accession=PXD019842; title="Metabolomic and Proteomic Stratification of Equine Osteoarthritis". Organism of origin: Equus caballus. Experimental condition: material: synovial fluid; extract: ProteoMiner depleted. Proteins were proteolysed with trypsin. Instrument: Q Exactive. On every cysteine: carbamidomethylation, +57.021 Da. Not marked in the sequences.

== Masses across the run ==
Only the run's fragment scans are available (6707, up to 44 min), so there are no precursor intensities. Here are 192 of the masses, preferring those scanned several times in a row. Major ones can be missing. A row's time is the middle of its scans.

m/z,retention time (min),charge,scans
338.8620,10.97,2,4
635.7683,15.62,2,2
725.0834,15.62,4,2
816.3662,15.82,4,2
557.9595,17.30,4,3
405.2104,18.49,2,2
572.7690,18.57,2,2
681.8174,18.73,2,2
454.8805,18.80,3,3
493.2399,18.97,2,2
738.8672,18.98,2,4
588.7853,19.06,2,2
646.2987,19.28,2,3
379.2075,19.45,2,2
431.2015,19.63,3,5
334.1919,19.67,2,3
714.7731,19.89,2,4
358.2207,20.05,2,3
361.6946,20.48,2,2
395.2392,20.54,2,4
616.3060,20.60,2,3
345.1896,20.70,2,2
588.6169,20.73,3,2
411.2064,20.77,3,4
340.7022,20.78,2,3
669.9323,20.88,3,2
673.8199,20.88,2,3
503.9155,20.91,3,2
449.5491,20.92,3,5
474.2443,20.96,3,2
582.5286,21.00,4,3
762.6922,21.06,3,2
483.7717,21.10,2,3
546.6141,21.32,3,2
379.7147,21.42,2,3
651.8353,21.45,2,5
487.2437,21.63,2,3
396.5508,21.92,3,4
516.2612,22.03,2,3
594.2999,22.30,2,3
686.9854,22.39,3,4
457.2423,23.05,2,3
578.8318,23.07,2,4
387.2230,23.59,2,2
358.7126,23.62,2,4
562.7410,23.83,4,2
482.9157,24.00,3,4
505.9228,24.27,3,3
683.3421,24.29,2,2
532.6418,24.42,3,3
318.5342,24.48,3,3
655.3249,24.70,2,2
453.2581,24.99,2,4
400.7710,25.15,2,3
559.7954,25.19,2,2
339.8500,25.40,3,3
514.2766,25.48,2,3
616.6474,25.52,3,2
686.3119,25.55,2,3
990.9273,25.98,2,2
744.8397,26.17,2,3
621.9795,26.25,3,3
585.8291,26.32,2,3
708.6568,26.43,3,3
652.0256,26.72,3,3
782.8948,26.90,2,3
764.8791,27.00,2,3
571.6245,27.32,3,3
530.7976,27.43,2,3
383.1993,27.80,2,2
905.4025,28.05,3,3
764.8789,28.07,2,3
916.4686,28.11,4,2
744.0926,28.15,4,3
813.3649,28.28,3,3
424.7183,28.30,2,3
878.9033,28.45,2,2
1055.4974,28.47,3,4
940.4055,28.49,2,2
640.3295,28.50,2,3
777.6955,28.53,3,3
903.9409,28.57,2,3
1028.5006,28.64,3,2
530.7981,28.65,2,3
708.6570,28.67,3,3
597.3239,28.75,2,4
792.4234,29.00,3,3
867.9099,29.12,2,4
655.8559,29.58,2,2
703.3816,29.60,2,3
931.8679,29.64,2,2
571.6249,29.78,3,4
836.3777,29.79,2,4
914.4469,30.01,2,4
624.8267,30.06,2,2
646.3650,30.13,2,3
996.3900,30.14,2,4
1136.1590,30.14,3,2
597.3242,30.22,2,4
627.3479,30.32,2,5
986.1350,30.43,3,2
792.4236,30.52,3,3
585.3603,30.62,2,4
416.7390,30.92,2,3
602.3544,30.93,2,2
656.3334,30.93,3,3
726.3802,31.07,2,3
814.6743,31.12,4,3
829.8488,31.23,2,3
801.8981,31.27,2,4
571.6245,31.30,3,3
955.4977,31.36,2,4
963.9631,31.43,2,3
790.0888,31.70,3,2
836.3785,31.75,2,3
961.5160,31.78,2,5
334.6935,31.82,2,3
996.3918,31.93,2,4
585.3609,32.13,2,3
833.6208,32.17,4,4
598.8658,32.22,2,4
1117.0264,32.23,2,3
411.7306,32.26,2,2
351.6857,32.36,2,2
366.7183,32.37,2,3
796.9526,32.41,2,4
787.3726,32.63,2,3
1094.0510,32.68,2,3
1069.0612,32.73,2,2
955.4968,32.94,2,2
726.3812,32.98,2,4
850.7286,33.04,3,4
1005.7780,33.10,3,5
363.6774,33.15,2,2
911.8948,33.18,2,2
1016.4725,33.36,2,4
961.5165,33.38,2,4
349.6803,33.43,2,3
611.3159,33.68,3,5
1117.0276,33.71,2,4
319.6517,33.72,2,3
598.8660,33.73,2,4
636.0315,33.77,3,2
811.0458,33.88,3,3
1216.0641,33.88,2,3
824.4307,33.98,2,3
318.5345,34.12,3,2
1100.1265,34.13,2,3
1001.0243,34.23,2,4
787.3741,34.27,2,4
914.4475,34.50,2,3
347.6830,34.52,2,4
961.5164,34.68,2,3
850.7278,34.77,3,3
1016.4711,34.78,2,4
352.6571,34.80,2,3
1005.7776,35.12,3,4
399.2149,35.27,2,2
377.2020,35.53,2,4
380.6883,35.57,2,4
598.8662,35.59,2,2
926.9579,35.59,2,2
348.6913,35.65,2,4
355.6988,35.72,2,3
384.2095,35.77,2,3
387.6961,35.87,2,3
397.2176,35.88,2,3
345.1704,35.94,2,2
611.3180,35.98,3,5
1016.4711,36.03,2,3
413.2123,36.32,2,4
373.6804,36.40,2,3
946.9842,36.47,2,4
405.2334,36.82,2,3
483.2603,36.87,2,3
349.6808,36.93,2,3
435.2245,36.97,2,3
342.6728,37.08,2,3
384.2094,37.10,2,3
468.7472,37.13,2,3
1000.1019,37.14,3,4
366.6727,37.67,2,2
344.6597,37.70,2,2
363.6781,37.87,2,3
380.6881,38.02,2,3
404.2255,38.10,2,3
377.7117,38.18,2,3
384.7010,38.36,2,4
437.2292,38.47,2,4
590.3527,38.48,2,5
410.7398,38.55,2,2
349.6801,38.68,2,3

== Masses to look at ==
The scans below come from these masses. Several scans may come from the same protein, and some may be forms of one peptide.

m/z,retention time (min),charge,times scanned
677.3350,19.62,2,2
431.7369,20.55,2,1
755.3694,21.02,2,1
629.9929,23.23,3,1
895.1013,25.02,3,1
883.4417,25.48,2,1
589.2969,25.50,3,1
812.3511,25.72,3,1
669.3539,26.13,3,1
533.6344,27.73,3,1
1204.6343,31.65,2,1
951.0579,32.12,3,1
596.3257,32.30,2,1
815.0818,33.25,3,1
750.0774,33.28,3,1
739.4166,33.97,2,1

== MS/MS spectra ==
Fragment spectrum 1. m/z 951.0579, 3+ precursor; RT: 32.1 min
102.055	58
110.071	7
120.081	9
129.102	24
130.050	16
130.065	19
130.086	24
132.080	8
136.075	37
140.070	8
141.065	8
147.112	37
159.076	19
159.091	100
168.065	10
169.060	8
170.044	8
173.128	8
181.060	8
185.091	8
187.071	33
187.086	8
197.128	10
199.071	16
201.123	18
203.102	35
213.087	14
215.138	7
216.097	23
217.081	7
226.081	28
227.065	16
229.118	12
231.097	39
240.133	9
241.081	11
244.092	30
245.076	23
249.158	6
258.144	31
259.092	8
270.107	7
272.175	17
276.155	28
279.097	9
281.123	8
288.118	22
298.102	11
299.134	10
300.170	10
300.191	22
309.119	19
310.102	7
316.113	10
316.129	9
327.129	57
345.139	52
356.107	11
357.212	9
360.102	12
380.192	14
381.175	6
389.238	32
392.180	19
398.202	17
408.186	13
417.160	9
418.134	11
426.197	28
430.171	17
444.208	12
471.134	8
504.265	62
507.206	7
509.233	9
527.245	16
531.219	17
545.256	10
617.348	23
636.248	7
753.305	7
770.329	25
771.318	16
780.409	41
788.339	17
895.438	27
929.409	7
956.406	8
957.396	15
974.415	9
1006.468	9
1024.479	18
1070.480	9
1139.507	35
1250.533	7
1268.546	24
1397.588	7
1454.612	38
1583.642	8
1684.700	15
Leading candidate: ENTVTNEWIT[Phospho]EGEEDEDYLDLEK
Match probability: 95%
Marked peaks:
m/z 159.09: imm. W
m/z 504.27: y4+
m/z 102.06: a1+
m/z 327.13: b3-H2O+
m/z 345.14: b3+
m/z 780.41: y6+
m/z 231.10: internal-EE-CO
m/z 147.11: y1+
m/z 136.08: imm. Y
m/z 1139.51: y9+
m/z 187.07: internal-EG
m/z 389.24: y3+
m/z 258.14: y2-H2O+
m/z 244.09: b2+
m/z 426.20: b4-H2O+
m/z 276.16: y2+
m/z 226.08: b2-H2O+
m/z 895.44: y7+
m/z 770.33: b7-H2O+
m/z 130.09: y1-NH3+
m/z 1268.55: y10+
m/z 129.10: y1-H2O+
m/z 617.35: y5+
m/z 216.10: a2+
m/z 245.08: internal-ED
m/z 159.08: internal-EG-CO
m/z 392.18: internal-DYL
m/z 201.12: internal-TV
m/z 1024.48: y8+
m/z 430.17: internal-NEW
m/z 788.34: b7+
m/z 531.22: internal-TNEW
m/z 771.32: b7-NH3+
m/z 227.07: b2-NH3+
m/z 527.25: b5-H2O+
m/z 957.40: b8-NH3+
m/z 360.10: internal-DED
m/z 229.12: internal-LD
m/z 444.21: b4+
m/z 241.08: internal-EE-H2O
m/z 298.10: internal-EGE-H2O
m/z 545.26: b5+
m/z 300.17: y5-H2O++
m/z 316.11: internal-EGE
m/z 974.42: b8+
m/z 1070.48: b9-NH3+
m/z 1006.47: y8-H2O+
m/z 316.13: internal-EW
m/z 279.10: internal-DY
m/z 173.13: internal-TV-CO
m/z 169.06: internal-EG-H2O
m/z 956.41: b8-H2O+
m/z 259.09: internal-EE
m/z 217.08: internal-ED-CO
m/z 507.21: internal-DYLD

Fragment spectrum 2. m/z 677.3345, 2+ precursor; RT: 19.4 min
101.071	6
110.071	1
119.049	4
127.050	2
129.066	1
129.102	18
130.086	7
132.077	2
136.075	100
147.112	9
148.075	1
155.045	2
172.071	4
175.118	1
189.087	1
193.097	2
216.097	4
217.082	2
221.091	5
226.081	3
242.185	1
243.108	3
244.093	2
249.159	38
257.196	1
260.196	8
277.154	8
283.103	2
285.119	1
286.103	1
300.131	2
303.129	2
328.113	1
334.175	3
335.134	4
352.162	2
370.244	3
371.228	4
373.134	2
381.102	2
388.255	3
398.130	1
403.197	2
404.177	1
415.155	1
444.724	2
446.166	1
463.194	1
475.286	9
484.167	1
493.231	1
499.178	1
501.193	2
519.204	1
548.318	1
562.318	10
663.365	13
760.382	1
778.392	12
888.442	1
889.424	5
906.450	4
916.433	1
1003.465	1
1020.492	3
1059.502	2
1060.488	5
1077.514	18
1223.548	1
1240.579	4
Leading candidate: IYGNQDTSSQLK
Match probability: 99%
Marked peaks:
m/z 136.08: imm. Y
m/z 249.16: a2+
m/z 1077.51: y10+
m/z 129.10: y1-H2O+
m/z 663.37: y6+
m/z 778.39: y7+
m/z 562.32: y5+
m/z 147.11: y1+
m/z 475.29: y4+
m/z 277.15: b2+
m/z 260.20: y2+
m/z 130.09: y1-NH3+
m/z 101.07: imm. Q
m/z 221.09: internal-YG
m/z 1060.49: y10-NH3+
m/z 889.42: y8-NH3+
m/z 216.10: internal-SQ
m/z 371.23: y3-NH3+
m/z 1240.58: y11+
m/z 335.13: internal-YGN
m/z 906.45: y8+
m/z 172.07: internal-GN
m/z 388.26: y3+
m/z 243.11: internal-NQ
m/z 1020.49: y9+
m/z 370.24: y3-H2O+
m/z 334.18: b3+
m/z 193.10: internal-YG-CO
m/z 244.09: internal-QD
m/z 303.13: internal-SSQ
m/z 300.13: internal-GNQ
m/z 444.72: y8-H2O++
m/z 1059.50: y10-H2O+
m/z 217.08: internal-DT
m/z 189.09: internal-TS
m/z 415.16: internal-GNQD
m/z 404.18: internal-TSSQ
m/z 888.44: y8-H2O+
m/z 1223.55: y11-NH3+
m/z 463.19: internal-YGNQ
m/z 242.19: y2-H2O+
m/z 285.12: internal-SSQ-H2O
m/z 1003.47: y9-NH3+
m/z 760.38: y7-H2O+

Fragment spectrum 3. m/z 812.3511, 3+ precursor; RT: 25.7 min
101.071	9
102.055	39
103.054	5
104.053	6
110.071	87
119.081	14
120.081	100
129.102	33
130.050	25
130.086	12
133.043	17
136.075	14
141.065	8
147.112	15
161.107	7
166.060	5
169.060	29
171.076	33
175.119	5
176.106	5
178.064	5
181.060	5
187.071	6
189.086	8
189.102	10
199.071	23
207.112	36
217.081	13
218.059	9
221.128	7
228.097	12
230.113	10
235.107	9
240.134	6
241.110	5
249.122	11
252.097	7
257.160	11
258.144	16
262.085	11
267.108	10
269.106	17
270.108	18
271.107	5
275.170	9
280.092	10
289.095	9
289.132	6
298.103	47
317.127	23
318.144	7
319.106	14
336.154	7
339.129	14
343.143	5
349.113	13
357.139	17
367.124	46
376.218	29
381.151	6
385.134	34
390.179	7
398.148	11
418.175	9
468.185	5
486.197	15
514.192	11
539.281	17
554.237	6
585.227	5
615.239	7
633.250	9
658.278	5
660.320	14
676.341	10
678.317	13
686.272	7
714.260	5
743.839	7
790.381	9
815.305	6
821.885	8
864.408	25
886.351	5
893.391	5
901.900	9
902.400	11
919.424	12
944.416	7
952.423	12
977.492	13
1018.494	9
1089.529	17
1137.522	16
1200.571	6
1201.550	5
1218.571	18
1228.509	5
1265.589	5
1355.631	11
Leading candidate: no confident match

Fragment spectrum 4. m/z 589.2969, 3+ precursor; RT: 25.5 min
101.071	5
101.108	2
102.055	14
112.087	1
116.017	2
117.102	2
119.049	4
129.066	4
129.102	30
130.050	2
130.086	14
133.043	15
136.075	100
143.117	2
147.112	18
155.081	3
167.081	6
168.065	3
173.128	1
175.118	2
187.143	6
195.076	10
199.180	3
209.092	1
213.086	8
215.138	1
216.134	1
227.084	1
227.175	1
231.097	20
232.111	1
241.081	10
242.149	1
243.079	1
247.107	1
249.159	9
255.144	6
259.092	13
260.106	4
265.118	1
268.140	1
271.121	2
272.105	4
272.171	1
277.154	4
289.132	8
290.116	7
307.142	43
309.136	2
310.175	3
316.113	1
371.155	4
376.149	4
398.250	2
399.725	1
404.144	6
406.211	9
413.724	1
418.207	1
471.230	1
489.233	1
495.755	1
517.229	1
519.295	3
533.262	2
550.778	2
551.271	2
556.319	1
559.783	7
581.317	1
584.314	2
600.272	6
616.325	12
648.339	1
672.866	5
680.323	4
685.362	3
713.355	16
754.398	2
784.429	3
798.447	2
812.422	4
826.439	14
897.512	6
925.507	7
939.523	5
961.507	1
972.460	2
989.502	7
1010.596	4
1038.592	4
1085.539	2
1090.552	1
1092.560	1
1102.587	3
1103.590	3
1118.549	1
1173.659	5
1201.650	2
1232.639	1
Leading candidate: EEYLIQRGEEIVCK
Match probability: 99%
Marked peaks:
m/z 136.08: imm. Y
m/z 307.14: y2+
m/z 129.10: y1-H2O+
m/z 231.10: a2+
m/z 147.11: y1+
m/z 133.04: imm. C(cam)
m/z 130.09: y1-NH3+
m/z 102.06: a1+
m/z 259.09: b2+
m/z 616.33: y10++
m/z 241.08: b2-H2O+
m/z 249.16: internal-YL-CO
m/z 406.21: y3+
m/z 289.13: y2-H2O+
m/z 989.50: b8+
m/z 290.12: y2-NH3+
m/z 404.14: b3-H2O+
m/z 672.87: y11++
m/z 101.07: imm. Q
m/z 260.11: internal-VC
m/z 277.15: internal-YL
m/z 199.18: internal-LI-CO
m/z 519.30: y4+
m/z 754.40: y12++
m/z 101.11: imm. K
m/z 398.25: internal-IQR
m/z 495.76: y8++
m/z 1118.55: b9+
m/z 1090.55: a9+
m/z 517.23: b4-H2O+
m/z 232.11: internal-VC-CO
m/z 471.23: internal-QRGE
m/z 316.11: internal-GEE
m/z 648.34: y5+
m/z 112.09: imm. R-NH3
m/z 961.51: a8+
m/z 242.15: internal-IQ
m/z 227.18: internal-LI

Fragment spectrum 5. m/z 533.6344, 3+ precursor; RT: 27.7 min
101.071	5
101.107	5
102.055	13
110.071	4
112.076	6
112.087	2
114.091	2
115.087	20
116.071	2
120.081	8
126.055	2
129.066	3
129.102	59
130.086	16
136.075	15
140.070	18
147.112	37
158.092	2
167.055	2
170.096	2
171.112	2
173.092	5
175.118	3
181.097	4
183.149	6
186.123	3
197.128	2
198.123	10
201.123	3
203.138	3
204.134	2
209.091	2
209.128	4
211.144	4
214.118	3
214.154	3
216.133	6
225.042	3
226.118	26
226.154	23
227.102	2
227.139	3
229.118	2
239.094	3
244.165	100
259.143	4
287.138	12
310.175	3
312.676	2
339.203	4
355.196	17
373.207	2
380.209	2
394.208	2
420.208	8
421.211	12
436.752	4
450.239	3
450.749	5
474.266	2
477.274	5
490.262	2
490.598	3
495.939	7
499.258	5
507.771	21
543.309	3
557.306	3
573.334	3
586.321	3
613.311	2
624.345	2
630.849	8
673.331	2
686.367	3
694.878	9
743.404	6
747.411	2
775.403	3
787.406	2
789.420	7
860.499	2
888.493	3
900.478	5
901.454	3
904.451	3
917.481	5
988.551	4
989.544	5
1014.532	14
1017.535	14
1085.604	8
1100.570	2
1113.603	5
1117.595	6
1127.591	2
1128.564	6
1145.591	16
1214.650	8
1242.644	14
Leading candidate: IPQIERYLNVEPK
Match probability: 99%
Marked peaks:
m/z 244.17: y2+
m/z 129.10: y1-H2O+
m/z 147.11: y1+
m/z 226.15: y2-H2O+
m/z 355.20: y3-H2O+
m/z 130.09: y1-NH3+
m/z 136.08: imm. Y
m/z 102.06: imm. E
m/z 694.88: y11++
m/z 630.85: y10++
m/z 495.94: y12+++
m/z 183.15: a2+
m/z 743.40: y12++
m/z 101.07: imm. Q
m/z 101.11: imm. K
m/z 450.75: b7++
m/z 339.20: b3+
m/z 211.14: b2+
m/z 686.37: y11-NH3++
m/z 227.14: y2-NH3+
m/z 586.32: y5+
m/z 490.26: internal-YLNV
m/z 624.35: internal-PQIER
m/z 787.41: internal-PQIERY
m/z 112.09: imm. R-NH3
m/z 373.21: y3+

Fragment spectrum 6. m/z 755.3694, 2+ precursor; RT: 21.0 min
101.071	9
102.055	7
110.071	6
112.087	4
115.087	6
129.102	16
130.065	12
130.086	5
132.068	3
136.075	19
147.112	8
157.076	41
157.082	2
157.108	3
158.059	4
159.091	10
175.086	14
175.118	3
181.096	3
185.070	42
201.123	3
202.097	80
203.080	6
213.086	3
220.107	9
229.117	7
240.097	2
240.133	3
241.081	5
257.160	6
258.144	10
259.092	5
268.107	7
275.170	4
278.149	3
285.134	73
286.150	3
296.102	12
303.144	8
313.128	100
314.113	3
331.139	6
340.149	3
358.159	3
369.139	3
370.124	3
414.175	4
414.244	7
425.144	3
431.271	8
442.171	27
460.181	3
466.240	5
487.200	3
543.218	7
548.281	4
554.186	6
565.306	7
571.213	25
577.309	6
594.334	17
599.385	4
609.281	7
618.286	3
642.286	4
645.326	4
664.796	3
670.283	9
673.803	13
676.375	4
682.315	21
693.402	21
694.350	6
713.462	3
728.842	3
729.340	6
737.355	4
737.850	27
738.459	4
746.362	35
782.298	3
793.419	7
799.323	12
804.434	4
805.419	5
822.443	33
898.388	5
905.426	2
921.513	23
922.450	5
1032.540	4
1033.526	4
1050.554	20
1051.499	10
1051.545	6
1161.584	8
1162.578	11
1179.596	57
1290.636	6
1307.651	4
Leading candidate: W[Oxidation]QEEVEVYRQK
Match probability: 90%
Marked peaks:
m/z 313.13: b2-H2O+
m/z 1179.60: y9+
m/z 746.36: p-H2O++
m/z 822.44: y6+
m/z 442.17: b3-H2O+
m/z 571.21: b4-H2O+
m/z 921.51: y7+
m/z 693.40: y5+
m/z 682.32: b10++
m/z 1050.55: y8+
m/z 136.08: imm. Y
m/z 594.33: y4+
m/z 129.10: y1-H2O+
m/z 175.09: a1+
m/z 673.80: b10-NH3++
m/z 799.32: b6-H2O+
m/z 1162.58: y9-NH3+
m/z 159.09: imm. W
m/z 258.14: y2-NH3+
m/z 670.28: b5-H2O+
m/z 101.07: imm. Q
m/z 431.27: y3+
m/z 303.14: a2+
m/z 1161.58: y9-H2O+
m/z 147.11: y1+
m/z 229.12: internal-EV
m/z 414.24: y3-NH3+
m/z 609.28: b9-H2O++
m/z 102.06: imm. E
m/z 257.16: y2-H2O+
m/z 331.14: b2+
m/z 1290.64: y10-NH3+
m/z 577.31: y4-NH3+
m/z 805.42: y6-NH3+
m/z 241.08: internal-EE-H2O
m/z 130.09: y1-NH3+
m/z 259.09: internal-EE
m/z 898.39: b7-H2O+
m/z 112.09: imm. R-NH3
m/z 676.38: y5-NH3+
m/z 1032.54: y8-H2O+
m/z 1033.53: y8-NH3+
m/z 548.28: internal-EVYR
m/z 804.43: y6-H2O+
m/z 275.17: y2+
m/z 1307.65: y10+
m/z 645.33: y10-H2O++
m/z 201.12: internal-EV-CO
m/z 314.11: b2-NH3+
m/z 358.16: internal-EEV
m/z 618.29: b9++
m/z 340.15: internal-EEV-H2O
m/z 460.18: b3+
m/z 487.20: internal-EEVE

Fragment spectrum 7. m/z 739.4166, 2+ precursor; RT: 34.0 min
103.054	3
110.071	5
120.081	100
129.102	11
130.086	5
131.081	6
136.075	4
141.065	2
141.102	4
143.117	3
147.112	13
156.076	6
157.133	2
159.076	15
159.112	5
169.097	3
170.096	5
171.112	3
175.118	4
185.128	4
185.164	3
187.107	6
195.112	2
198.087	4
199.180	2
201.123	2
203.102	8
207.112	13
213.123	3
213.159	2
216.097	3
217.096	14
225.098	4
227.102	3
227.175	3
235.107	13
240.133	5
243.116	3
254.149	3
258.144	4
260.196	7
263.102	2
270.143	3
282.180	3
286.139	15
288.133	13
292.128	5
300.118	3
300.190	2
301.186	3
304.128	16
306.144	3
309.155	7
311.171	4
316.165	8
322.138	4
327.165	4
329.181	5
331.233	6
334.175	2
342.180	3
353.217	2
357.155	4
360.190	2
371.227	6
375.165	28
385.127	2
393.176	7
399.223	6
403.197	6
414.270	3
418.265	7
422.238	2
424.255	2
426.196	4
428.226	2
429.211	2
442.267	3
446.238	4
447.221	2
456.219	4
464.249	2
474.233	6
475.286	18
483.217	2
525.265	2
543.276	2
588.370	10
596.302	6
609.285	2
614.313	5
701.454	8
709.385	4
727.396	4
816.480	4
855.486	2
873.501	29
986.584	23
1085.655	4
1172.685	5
Leading candidate: ASFSVLGDILGSAIK
Match probability: 99%
Marked peaks:
m/z 120.08: imm. F
m/z 873.50: y9+
m/z 375.17: b4-H2O+
m/z 986.58: y10+
m/z 475.29: y5+
m/z 304.13: internal-SFS-H2O
m/z 286.14: internal-LGD
m/z 159.08: b2+
m/z 217.10: internal-SF-H2O
m/z 288.13: b3-H2O+
m/z 235.11: internal-SF
m/z 147.11: y1+
m/z 207.11: internal-SF-CO
m/z 129.10: y1-H2O+
m/z 588.37: y6+
m/z 701.45: y7+
m/z 316.17: internal-FSV-H2O
m/z 393.18: b4+
m/z 418.27: y4+
m/z 260.20: y2+
m/z 371.23: internal-ILGS
m/z 331.23: y3+
m/z 131.08: a2+
m/z 399.22: internal-LGDI
m/z 474.23: b5-H2O+
m/z 187.11: internal-SV
m/z 159.11: internal-SV-CO
m/z 130.09: y1-NH3+
m/z 1172.69: y12+
m/z 240.13: internal-LGS-H2O
m/z 329.18: internal-LGSA
m/z 258.14: internal-LGS
m/z 198.09: internal-GSA-H2O
m/z 1085.66: y11+
m/z 816.48: y8+
m/z 322.14: internal-SFS
m/z 185.13: internal-AI
m/z 306.14: b3+
m/z 216.10: internal-GSA
m/z 171.11: internal-LG
m/z 143.12: internal-LG-CO
m/z 282.18: internal-SVL-H2O
m/z 227.18: internal-IL
m/z 169.10: internal-SV-H2O
m/z 185.16: internal-VL-CO
m/z 855.49: y9-H2O+
m/z 157.13: internal-AI-CO
m/z 199.18: internal-IL-CO
m/z 300.19: internal-SVL
m/z 141.07: b2-H2O+
m/z 334.18: internal-FSV
m/z 213.16: internal-VL

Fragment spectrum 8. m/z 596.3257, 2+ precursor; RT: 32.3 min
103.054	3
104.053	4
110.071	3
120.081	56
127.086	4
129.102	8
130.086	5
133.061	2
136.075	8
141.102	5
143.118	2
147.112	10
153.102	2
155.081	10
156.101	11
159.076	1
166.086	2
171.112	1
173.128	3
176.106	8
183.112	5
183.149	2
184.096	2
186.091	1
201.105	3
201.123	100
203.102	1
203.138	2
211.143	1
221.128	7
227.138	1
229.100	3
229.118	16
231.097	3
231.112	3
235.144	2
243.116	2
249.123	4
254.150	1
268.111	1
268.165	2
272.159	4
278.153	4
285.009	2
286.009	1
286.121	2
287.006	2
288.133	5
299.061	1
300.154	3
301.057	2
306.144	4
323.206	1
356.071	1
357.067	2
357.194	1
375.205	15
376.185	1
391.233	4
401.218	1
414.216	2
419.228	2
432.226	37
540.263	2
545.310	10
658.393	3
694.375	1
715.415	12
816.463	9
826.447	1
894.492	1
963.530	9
Leading candidate: DIFTGLIGPMK
Match probability: 99%
Marked peaks:
m/z 201.12: a2+
m/z 120.08: imm. F
m/z 432.23: y4+
m/z 229.12: b2+
m/z 375.21: y3+
m/z 715.42: y7+
m/z 147.11: y1+
m/z 545.31: y5+
m/z 155.08: internal-GP
m/z 963.53: y9+
m/z 816.46: y8+
m/z 129.10: y1-H2O+
m/z 221.13: internal-FT-CO
m/z 288.13: internal-FTG-H2O
m/z 130.09: y1-NH3+
m/z 127.09: internal-GP-CO
m/z 272.16: internal-TGL
m/z 249.12: internal-FT
m/z 104.05: imm. M
m/z 278.15: y2+
m/z 306.14: internal-FTG
m/z 201.11: internal-PM-CO
m/z 658.39: y6+
m/z 231.11: internal-FT-H2O
m/z 229.10: internal-PM
m/z 286.12: internal-GPM
m/z 419.23: internal-IFTG
m/z 143.12: internal-GL-CO
m/z 268.17: internal-IGP
m/z 414.22: y4-H2O+
m/z 159.08: internal-TG
m/z 357.19: y3-H2O+
m/z 171.11: internal-GL
m/z 376.19: b3+
m/z 254.15: internal-TGL-H2O

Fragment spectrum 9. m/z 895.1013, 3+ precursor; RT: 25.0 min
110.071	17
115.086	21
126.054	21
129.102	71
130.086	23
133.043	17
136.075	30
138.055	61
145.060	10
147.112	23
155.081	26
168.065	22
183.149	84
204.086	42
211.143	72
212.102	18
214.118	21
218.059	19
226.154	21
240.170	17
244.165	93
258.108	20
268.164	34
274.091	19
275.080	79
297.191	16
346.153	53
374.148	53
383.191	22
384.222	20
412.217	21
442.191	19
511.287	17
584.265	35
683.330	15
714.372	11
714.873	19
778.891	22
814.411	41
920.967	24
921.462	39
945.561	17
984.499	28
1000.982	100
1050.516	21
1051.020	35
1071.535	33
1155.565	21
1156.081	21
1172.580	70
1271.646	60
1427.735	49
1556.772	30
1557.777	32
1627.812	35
Leading candidate: GDSGGPLVCGGVAEGVVTSGPRVCGNPK
Match probability: 90%
Marked peaks:
m/z 1000.98: y20++
m/z 244.17: y2+
m/z 183.15: internal-PL-CO
m/z 275.08: internal-CGG
m/z 211.14: internal-PL
m/z 129.10: y1-H2O+
m/z 1172.58: y11+
m/z 1271.65: y12+
m/z 374.15: internal-VCGG
m/z 1427.74: y14+
m/z 814.41: y16++
m/z 921.46: y19++ isotope
m/z 1627.81: y16+
m/z 1051.02: y21++ isotope
m/z 584.27: b7+
m/z 268.16: internal-GPL
m/z 1071.54: y10+
m/z 1557.78: y15+ isotope
m/z 1556.77: y15+
m/z 984.50: y9+
m/z 155.08: internal-GP
m/z 920.97: y19++
m/z 130.09: y1-NH3+
m/z 147.11: y1+
m/z 778.89: y15++
m/z 226.15: y2-H2O+
m/z 214.12: internal-GGV
m/z 1050.52: y21++
m/z 258.11: internal-AEG
m/z 218.06: internal-CG
m/z 212.10: internal-NP
m/z 133.04: imm. C(cam)
m/z 683.33: b8+
m/z 714.37: y14++
m/z 145.06: a2+

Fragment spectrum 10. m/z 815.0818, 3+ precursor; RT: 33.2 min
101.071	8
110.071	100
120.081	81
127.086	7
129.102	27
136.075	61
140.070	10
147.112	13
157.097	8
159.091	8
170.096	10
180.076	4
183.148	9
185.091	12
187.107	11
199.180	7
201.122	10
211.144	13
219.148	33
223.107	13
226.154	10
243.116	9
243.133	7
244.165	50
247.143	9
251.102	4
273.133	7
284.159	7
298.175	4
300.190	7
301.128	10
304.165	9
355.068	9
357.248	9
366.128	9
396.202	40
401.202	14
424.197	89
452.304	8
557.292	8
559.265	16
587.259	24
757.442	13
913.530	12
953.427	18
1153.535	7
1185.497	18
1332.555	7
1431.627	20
Leading candidate: VFGFCRADLSYDVGVSALEIPK
Match probability: 99%
Marked peaks:
m/z 120.08: imm. F
m/z 136.08: imm. Y
m/z 244.17: y2+
m/z 219.15: a2+
m/z 129.10: y1-H2O+
m/z 1431.63: b12+
m/z 953.43: b8+
m/z 401.20: internal-SALE
m/z 147.11: y1+
m/z 757.44: y7+
m/z 913.53: y9+
m/z 226.15: y2-H2O+
m/z 247.14: b2+
m/z 304.17: b3+
m/z 357.25: y3+
m/z 366.13: internal-SYD
m/z 300.19: y5++
m/z 1153.54: b10+

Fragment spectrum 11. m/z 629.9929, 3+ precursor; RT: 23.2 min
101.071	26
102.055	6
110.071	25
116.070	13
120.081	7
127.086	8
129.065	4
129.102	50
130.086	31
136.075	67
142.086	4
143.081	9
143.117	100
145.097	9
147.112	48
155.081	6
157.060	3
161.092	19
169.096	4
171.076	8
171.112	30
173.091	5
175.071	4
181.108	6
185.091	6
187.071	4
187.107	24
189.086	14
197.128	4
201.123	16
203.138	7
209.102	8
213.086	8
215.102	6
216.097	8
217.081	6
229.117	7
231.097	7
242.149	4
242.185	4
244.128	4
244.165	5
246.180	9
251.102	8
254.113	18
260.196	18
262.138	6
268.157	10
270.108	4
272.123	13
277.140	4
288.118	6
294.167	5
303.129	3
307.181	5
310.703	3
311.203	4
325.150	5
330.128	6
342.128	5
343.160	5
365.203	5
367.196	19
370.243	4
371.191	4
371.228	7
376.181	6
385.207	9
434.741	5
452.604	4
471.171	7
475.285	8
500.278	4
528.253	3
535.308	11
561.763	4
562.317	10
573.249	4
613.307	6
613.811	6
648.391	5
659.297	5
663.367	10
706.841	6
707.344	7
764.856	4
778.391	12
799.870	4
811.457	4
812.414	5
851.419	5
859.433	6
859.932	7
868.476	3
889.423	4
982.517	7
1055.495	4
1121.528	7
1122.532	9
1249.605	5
Against scan 2, this peptide measures about 534.30 Da heavier. The peaks in common include that scan's y1+, y2+, y4+, y5+, y6+ and y7+. Shifted by that mass: scan 2's b2+ to 811.46 (b7+ here), b3+ to 868.48 (b8+ here).
Leading candidate: GIAHRIYGNQDTSSQLK
Match probability: 99%
Marked peaks:
m/z 143.12: a2+
m/z 136.08: imm. Y
m/z 129.10: y1-H2O+
m/z 147.11: y1+
m/z 130.09: y1-NH3+
m/z 171.11: b2+
m/z 101.07: imm. Q
m/z 110.07: imm. H
m/z 161.09: internal-TS-CO
m/z 260.20: y2+
m/z 189.09: internal-TS
m/z 778.39: y7+
m/z 535.31: b5+
m/z 663.37: y6+
m/z 562.32: y5+
m/z 268.16: b5++
m/z 171.08: internal-TS-H2O
m/z 209.10: internal-AH
m/z 216.10: internal-SQ
m/z 475.29: y4+
m/z 859.93: y15++ isotope
m/z 982.52: b9+
m/z 371.23: y3-NH3+
m/z 707.34: b13++
m/z 613.81: b11++ isotope
m/z 217.08: internal-DT
m/z 613.31: b11++
m/z 859.43: y15++
m/z 181.11: internal-AH-CO
m/z 365.20: internal-AHR
m/z 434.74: b8++
m/z 648.39: b6+
m/z 294.17: internal-HR
m/z 370.24: y3-H2O+
m/z 889.42: y8-NH3+
m/z 811.46: b7+
m/z 242.15: b3+
m/z 242.19: y2-H2O+
m/z 175.07: internal-SS
m/z 157.06: internal-SS-H2O
m/z 303.13: internal-SSQ
m/z 868.48: b8+

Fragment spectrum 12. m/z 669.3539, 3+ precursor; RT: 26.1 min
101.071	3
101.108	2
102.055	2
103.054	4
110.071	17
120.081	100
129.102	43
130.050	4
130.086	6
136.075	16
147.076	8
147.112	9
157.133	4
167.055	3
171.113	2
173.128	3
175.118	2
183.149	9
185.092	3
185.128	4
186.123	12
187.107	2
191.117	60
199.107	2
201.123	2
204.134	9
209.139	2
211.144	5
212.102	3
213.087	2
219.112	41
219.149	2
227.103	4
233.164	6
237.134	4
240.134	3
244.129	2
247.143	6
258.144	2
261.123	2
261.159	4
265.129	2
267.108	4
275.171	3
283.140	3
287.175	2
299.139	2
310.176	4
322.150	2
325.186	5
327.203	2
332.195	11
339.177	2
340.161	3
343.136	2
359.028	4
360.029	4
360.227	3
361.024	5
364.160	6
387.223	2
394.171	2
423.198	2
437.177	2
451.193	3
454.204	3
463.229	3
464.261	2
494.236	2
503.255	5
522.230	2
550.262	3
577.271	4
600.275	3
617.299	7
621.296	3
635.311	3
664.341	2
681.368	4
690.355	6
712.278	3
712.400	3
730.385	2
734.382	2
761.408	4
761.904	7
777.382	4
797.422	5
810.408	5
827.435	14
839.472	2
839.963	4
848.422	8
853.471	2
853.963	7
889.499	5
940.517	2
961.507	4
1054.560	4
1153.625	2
Leading candidate: AFLASPEHVNLPINGNGKQ
Match probability: 99%
Marked peaks:
m/z 120.08: imm. F
m/z 191.12: a2+
m/z 219.11: b2+
m/z 110.07: imm. H
m/z 827.44: y8+
m/z 186.12: internal-GK
m/z 332.20: b3+
m/z 183.15: internal-LP-CO
m/z 147.08: y1+
m/z 617.30: y6+
m/z 690.36: internal-PEHVNL
m/z 233.16: internal-FL-CO
m/z 364.16: internal-PEH
m/z 211.14: internal-LP
m/z 810.41: y8-NH3+
m/z 503.26: y5+
m/z 325.19: internal-NLP
m/z 130.05: y1-NH3+
m/z 577.27: internal-PEHVN
m/z 157.13: internal-LA-CO
m/z 237.13: internal-HV
m/z 261.16: internal-FL
m/z 1054.56: y10+
m/z 267.11: internal-EH
m/z 185.13: internal-LA
m/z 227.10: internal-PE
m/z 101.07: imm. Q
m/z 600.28: y6-NH3+
m/z 275.17: y2+
m/z 185.09: internal-SP
m/z 451.19: internal-SPEH
m/z 463.23: internal-PEHV
m/z 209.14: internal-HV-CO
m/z 343.14: internal-NGNG
m/z 102.06: imm. E
m/z 464.26: internal-HVNL
m/z 940.52: y9+
m/z 730.39: y7+
m/z 1153.63: y11+
m/z 327.20: internal-VNL
m/z 258.14: y2-NH3+
m/z 199.11: internal-PE-CO
m/z 101.11: imm. K

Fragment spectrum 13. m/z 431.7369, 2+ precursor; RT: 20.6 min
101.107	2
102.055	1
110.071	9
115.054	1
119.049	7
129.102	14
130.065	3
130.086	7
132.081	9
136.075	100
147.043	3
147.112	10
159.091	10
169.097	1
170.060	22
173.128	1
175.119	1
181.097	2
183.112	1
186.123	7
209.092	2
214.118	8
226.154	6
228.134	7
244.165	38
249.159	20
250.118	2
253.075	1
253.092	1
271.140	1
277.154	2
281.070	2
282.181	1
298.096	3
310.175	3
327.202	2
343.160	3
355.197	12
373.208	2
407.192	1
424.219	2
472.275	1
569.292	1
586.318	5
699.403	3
Relative to scan 5, this peptide measures about 736.42 Da lighter. The peaks in common include scan 5's y1+, y2+, y3+ and y5+.
Leading candidate: YLNVEPK
Match probability: 99%
Marked peaks:
m/z 136.08: imm. Y
m/z 244.17: y2+
m/z 249.16: a2+
m/z 129.10: y1-H2O+
m/z 355.20: y3-H2O+
m/z 147.11: y1+
m/z 214.12: internal-NV
m/z 130.09: y1-NH3+
m/z 228.13: internal-LN
m/z 186.12: internal-NV-CO
m/z 226.15: y2-H2O+
m/z 586.32: y5+
m/z 343.16: internal-NVE
m/z 699.40: y6+
m/z 327.20: internal-LNV
m/z 277.15: b2+
m/z 373.21: y3+
m/z 101.11: imm. K
m/z 569.29: y5-NH3+
m/z 472.28: y4+
m/z 102.06: imm. E

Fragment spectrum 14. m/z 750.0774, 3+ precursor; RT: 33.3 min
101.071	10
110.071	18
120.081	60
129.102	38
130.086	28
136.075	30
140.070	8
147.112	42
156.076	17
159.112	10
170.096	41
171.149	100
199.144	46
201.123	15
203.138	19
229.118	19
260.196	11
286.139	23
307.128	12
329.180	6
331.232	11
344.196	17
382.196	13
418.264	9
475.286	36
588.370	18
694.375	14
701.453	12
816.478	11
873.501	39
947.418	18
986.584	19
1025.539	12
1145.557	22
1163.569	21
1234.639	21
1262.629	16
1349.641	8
Compared with scan 7, the neutral mass is about 770.39 Da heavier. Shared peaks include that scan's y3+, y4+, y5+, y6+, y7+, y8+, y9+ and y10+. Shifted by that mass: that scan's b4+ to 1163.57 (b11+ here).
Leading candidate: VVEESARASFSVLGDILGSAIK
Match probability: 99%
Marked peaks:
m/z 171.15: a2+
m/z 120.08: imm. F
m/z 199.14: b2+
m/z 147.11: y1+
m/z 873.50: y9+
m/z 129.10: y1-H2O+
m/z 475.29: y5+
m/z 130.09: y1-NH3+
m/z 286.14: internal-LGD
m/z 1145.56: b11-H2O+
m/z 1163.57: b11+
m/z 1234.64: a12+
m/z 229.12: internal-VE
m/z 986.58: y10+
m/z 588.37: y6+
m/z 1262.63: b12+
m/z 201.12: y4-NH3++
m/z 1025.54: y20++
m/z 701.45: y7+
m/z 816.48: y8+
m/z 331.23: y3+
m/z 260.20: y2+
m/z 418.26: y4+
m/z 329.18: internal-LGSA

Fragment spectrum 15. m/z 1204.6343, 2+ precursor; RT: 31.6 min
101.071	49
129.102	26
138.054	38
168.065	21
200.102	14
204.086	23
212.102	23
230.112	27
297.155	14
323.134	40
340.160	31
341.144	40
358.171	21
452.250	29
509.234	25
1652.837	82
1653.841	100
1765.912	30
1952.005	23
Leading candidate: QTQVSVLPEGGETPLFRQFFK
Match probability: 90%
Marked peaks:
m/z 1653.84: y14+ isotope
m/z 1652.84: y14+
m/z 101.07: a1+
m/z 341.14: b3-NH3+
m/z 340.16: b3-H2O+
m/z 1765.91: y15+
m/z 230.11: b2+
m/z 129.10: y1-H2O+
m/z 212.10: b2-H2O+
m/z 1952.01: y17+
m/z 358.17: b3+

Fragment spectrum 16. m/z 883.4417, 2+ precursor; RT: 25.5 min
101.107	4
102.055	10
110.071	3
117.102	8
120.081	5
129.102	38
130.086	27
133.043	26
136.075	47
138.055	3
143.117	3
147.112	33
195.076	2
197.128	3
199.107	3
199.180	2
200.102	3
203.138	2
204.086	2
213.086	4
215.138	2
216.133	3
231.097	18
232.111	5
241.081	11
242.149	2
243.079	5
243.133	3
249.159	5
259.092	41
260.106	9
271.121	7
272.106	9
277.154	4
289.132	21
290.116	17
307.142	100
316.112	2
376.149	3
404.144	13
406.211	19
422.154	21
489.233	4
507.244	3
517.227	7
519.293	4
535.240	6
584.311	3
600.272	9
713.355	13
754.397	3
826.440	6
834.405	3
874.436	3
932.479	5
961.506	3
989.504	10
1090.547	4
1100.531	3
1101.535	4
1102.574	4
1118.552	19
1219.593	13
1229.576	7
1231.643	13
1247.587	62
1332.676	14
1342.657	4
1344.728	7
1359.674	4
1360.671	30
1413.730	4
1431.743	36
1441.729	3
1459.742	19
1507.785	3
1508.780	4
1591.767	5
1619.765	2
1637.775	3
Same neutral mass as scan 4, at another charge and at about the same time. Recurring here: scan 4's b2+, b8+, b9+, y1+, y2+, y3+, y4+ and y12++.
Leading candidate: EEYLIQRGEEIVCK
Match probability: 99%
Marked peaks:
m/z 307.14: y2+
m/z 1247.59: b10+
m/z 136.08: imm. Y
m/z 259.09: b2+
m/z 129.10: y1-H2O+
m/z 1431.74: a12+
m/z 147.11: y1+
m/z 1360.67: b11+
m/z 130.09: y1-NH3+
m/z 133.04: imm. C(cam)
m/z 422.15: b3+
m/z 289.13: y2-H2O+
m/z 1459.74: b12+
m/z 1118.55: b9+
m/z 406.21: y3+
m/z 231.10: a2+
m/z 290.12: y2-NH3+
m/z 1332.68: a11+
m/z 404.14: b3-H2O+
m/z 1219.59: a10+
m/z 1231.64: y10+
m/z 241.08: b2-H2O+
m/z 102.06: a1+
m/z 989.50: b8+
m/z 260.11: internal-VC
m/z 1229.58: b10-H2O+
m/z 517.23: b4-H2O+
m/z 1344.73: y11+
m/z 535.24: b4+
m/z 1591.77: a13+
m/z 249.16: internal-YL-CO
m/z 232.11: internal-VC-CO
m/z 932.48: b7+
m/z 1101.54: b9-H2O+ isotope
m/z 277.15: internal-YL
m/z 1342.66: b11-H2O+
m/z 101.11: imm. K
m/z 519.29: y4+
m/z 1090.55: a9+
m/z 1508.78: y12+ isotope
m/z 754.40: y12++
m/z 1100.53: b9-H2O+
m/z 1441.73: b12-H2O+
m/z 874.44: p-H2O++
m/z 243.13: internal-EI
m/z 507.24: a4+
m/z 1507.79: y12+
m/z 834.41: y7+
m/z 961.51: a8+
m/z 1619.77: b13+
m/z 316.11: internal-GEE
m/z 242.15: internal-IQ
m/z 215.14: internal-EI-CO

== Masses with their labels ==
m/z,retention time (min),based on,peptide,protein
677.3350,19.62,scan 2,IYGNQDTSSQLK,ITIH2
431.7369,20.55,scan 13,YLNVEPK,CFH
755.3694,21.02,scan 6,W[Oxidation]QEEVEVYRQK,APOA1
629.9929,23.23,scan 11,GIAHRIYGNQDTSSQLK,ITIH2
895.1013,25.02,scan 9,GDSGGPLVCGGVAEGVVTSGPRVCGNPK,Complement factor D (A0A3Q2LBP6)
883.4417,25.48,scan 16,EEYLIQRGEEIVCK,CFH
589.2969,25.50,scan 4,EEYLIQRGEEIVCK,CFH
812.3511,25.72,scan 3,unassigned,-
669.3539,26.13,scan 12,AFLASPEHVNLPINGNGKQ,Glutathione S-transferase (F6VSN2)
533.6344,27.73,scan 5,IPQIERYLNVEPK,CFH
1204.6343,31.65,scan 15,QTQVSVLPEGGETPLFRQFFK,GSN
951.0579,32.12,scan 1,ENTVTNEWIT[Phospho]EGEEDEDYLDLEK,SERPIND1
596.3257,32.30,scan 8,DIFTGLIGPMK,Ceruloplasmin (F6PQ46)
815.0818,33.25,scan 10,VFGFCRADLSYDVGVSALEIPK,hrg
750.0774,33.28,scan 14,VVEESARASFSVLGDILGSAIK,A2M
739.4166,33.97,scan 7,ASFSVLGDILGSAIK,A2M

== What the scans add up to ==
- Scans 2 and 11: 2 peptides of Inter-alpha-trypsin inhibitor heavy chain 2 (ITIH2, F7DAF6). These scans cover residues 471-487 of its 946 residues.
- Scans 4, 5, 13 and 16: 3 peptides of Complement factor H (CFH, F7E3H8). These scans cover residues 579-591 and 847-860 of its 1192 residues.
- Scans 7 and 14: 2 peptides of Alpha-2-macroglobulin (A2M, F6QAD8). These scans cover residues 934-955 of its 1467 residues.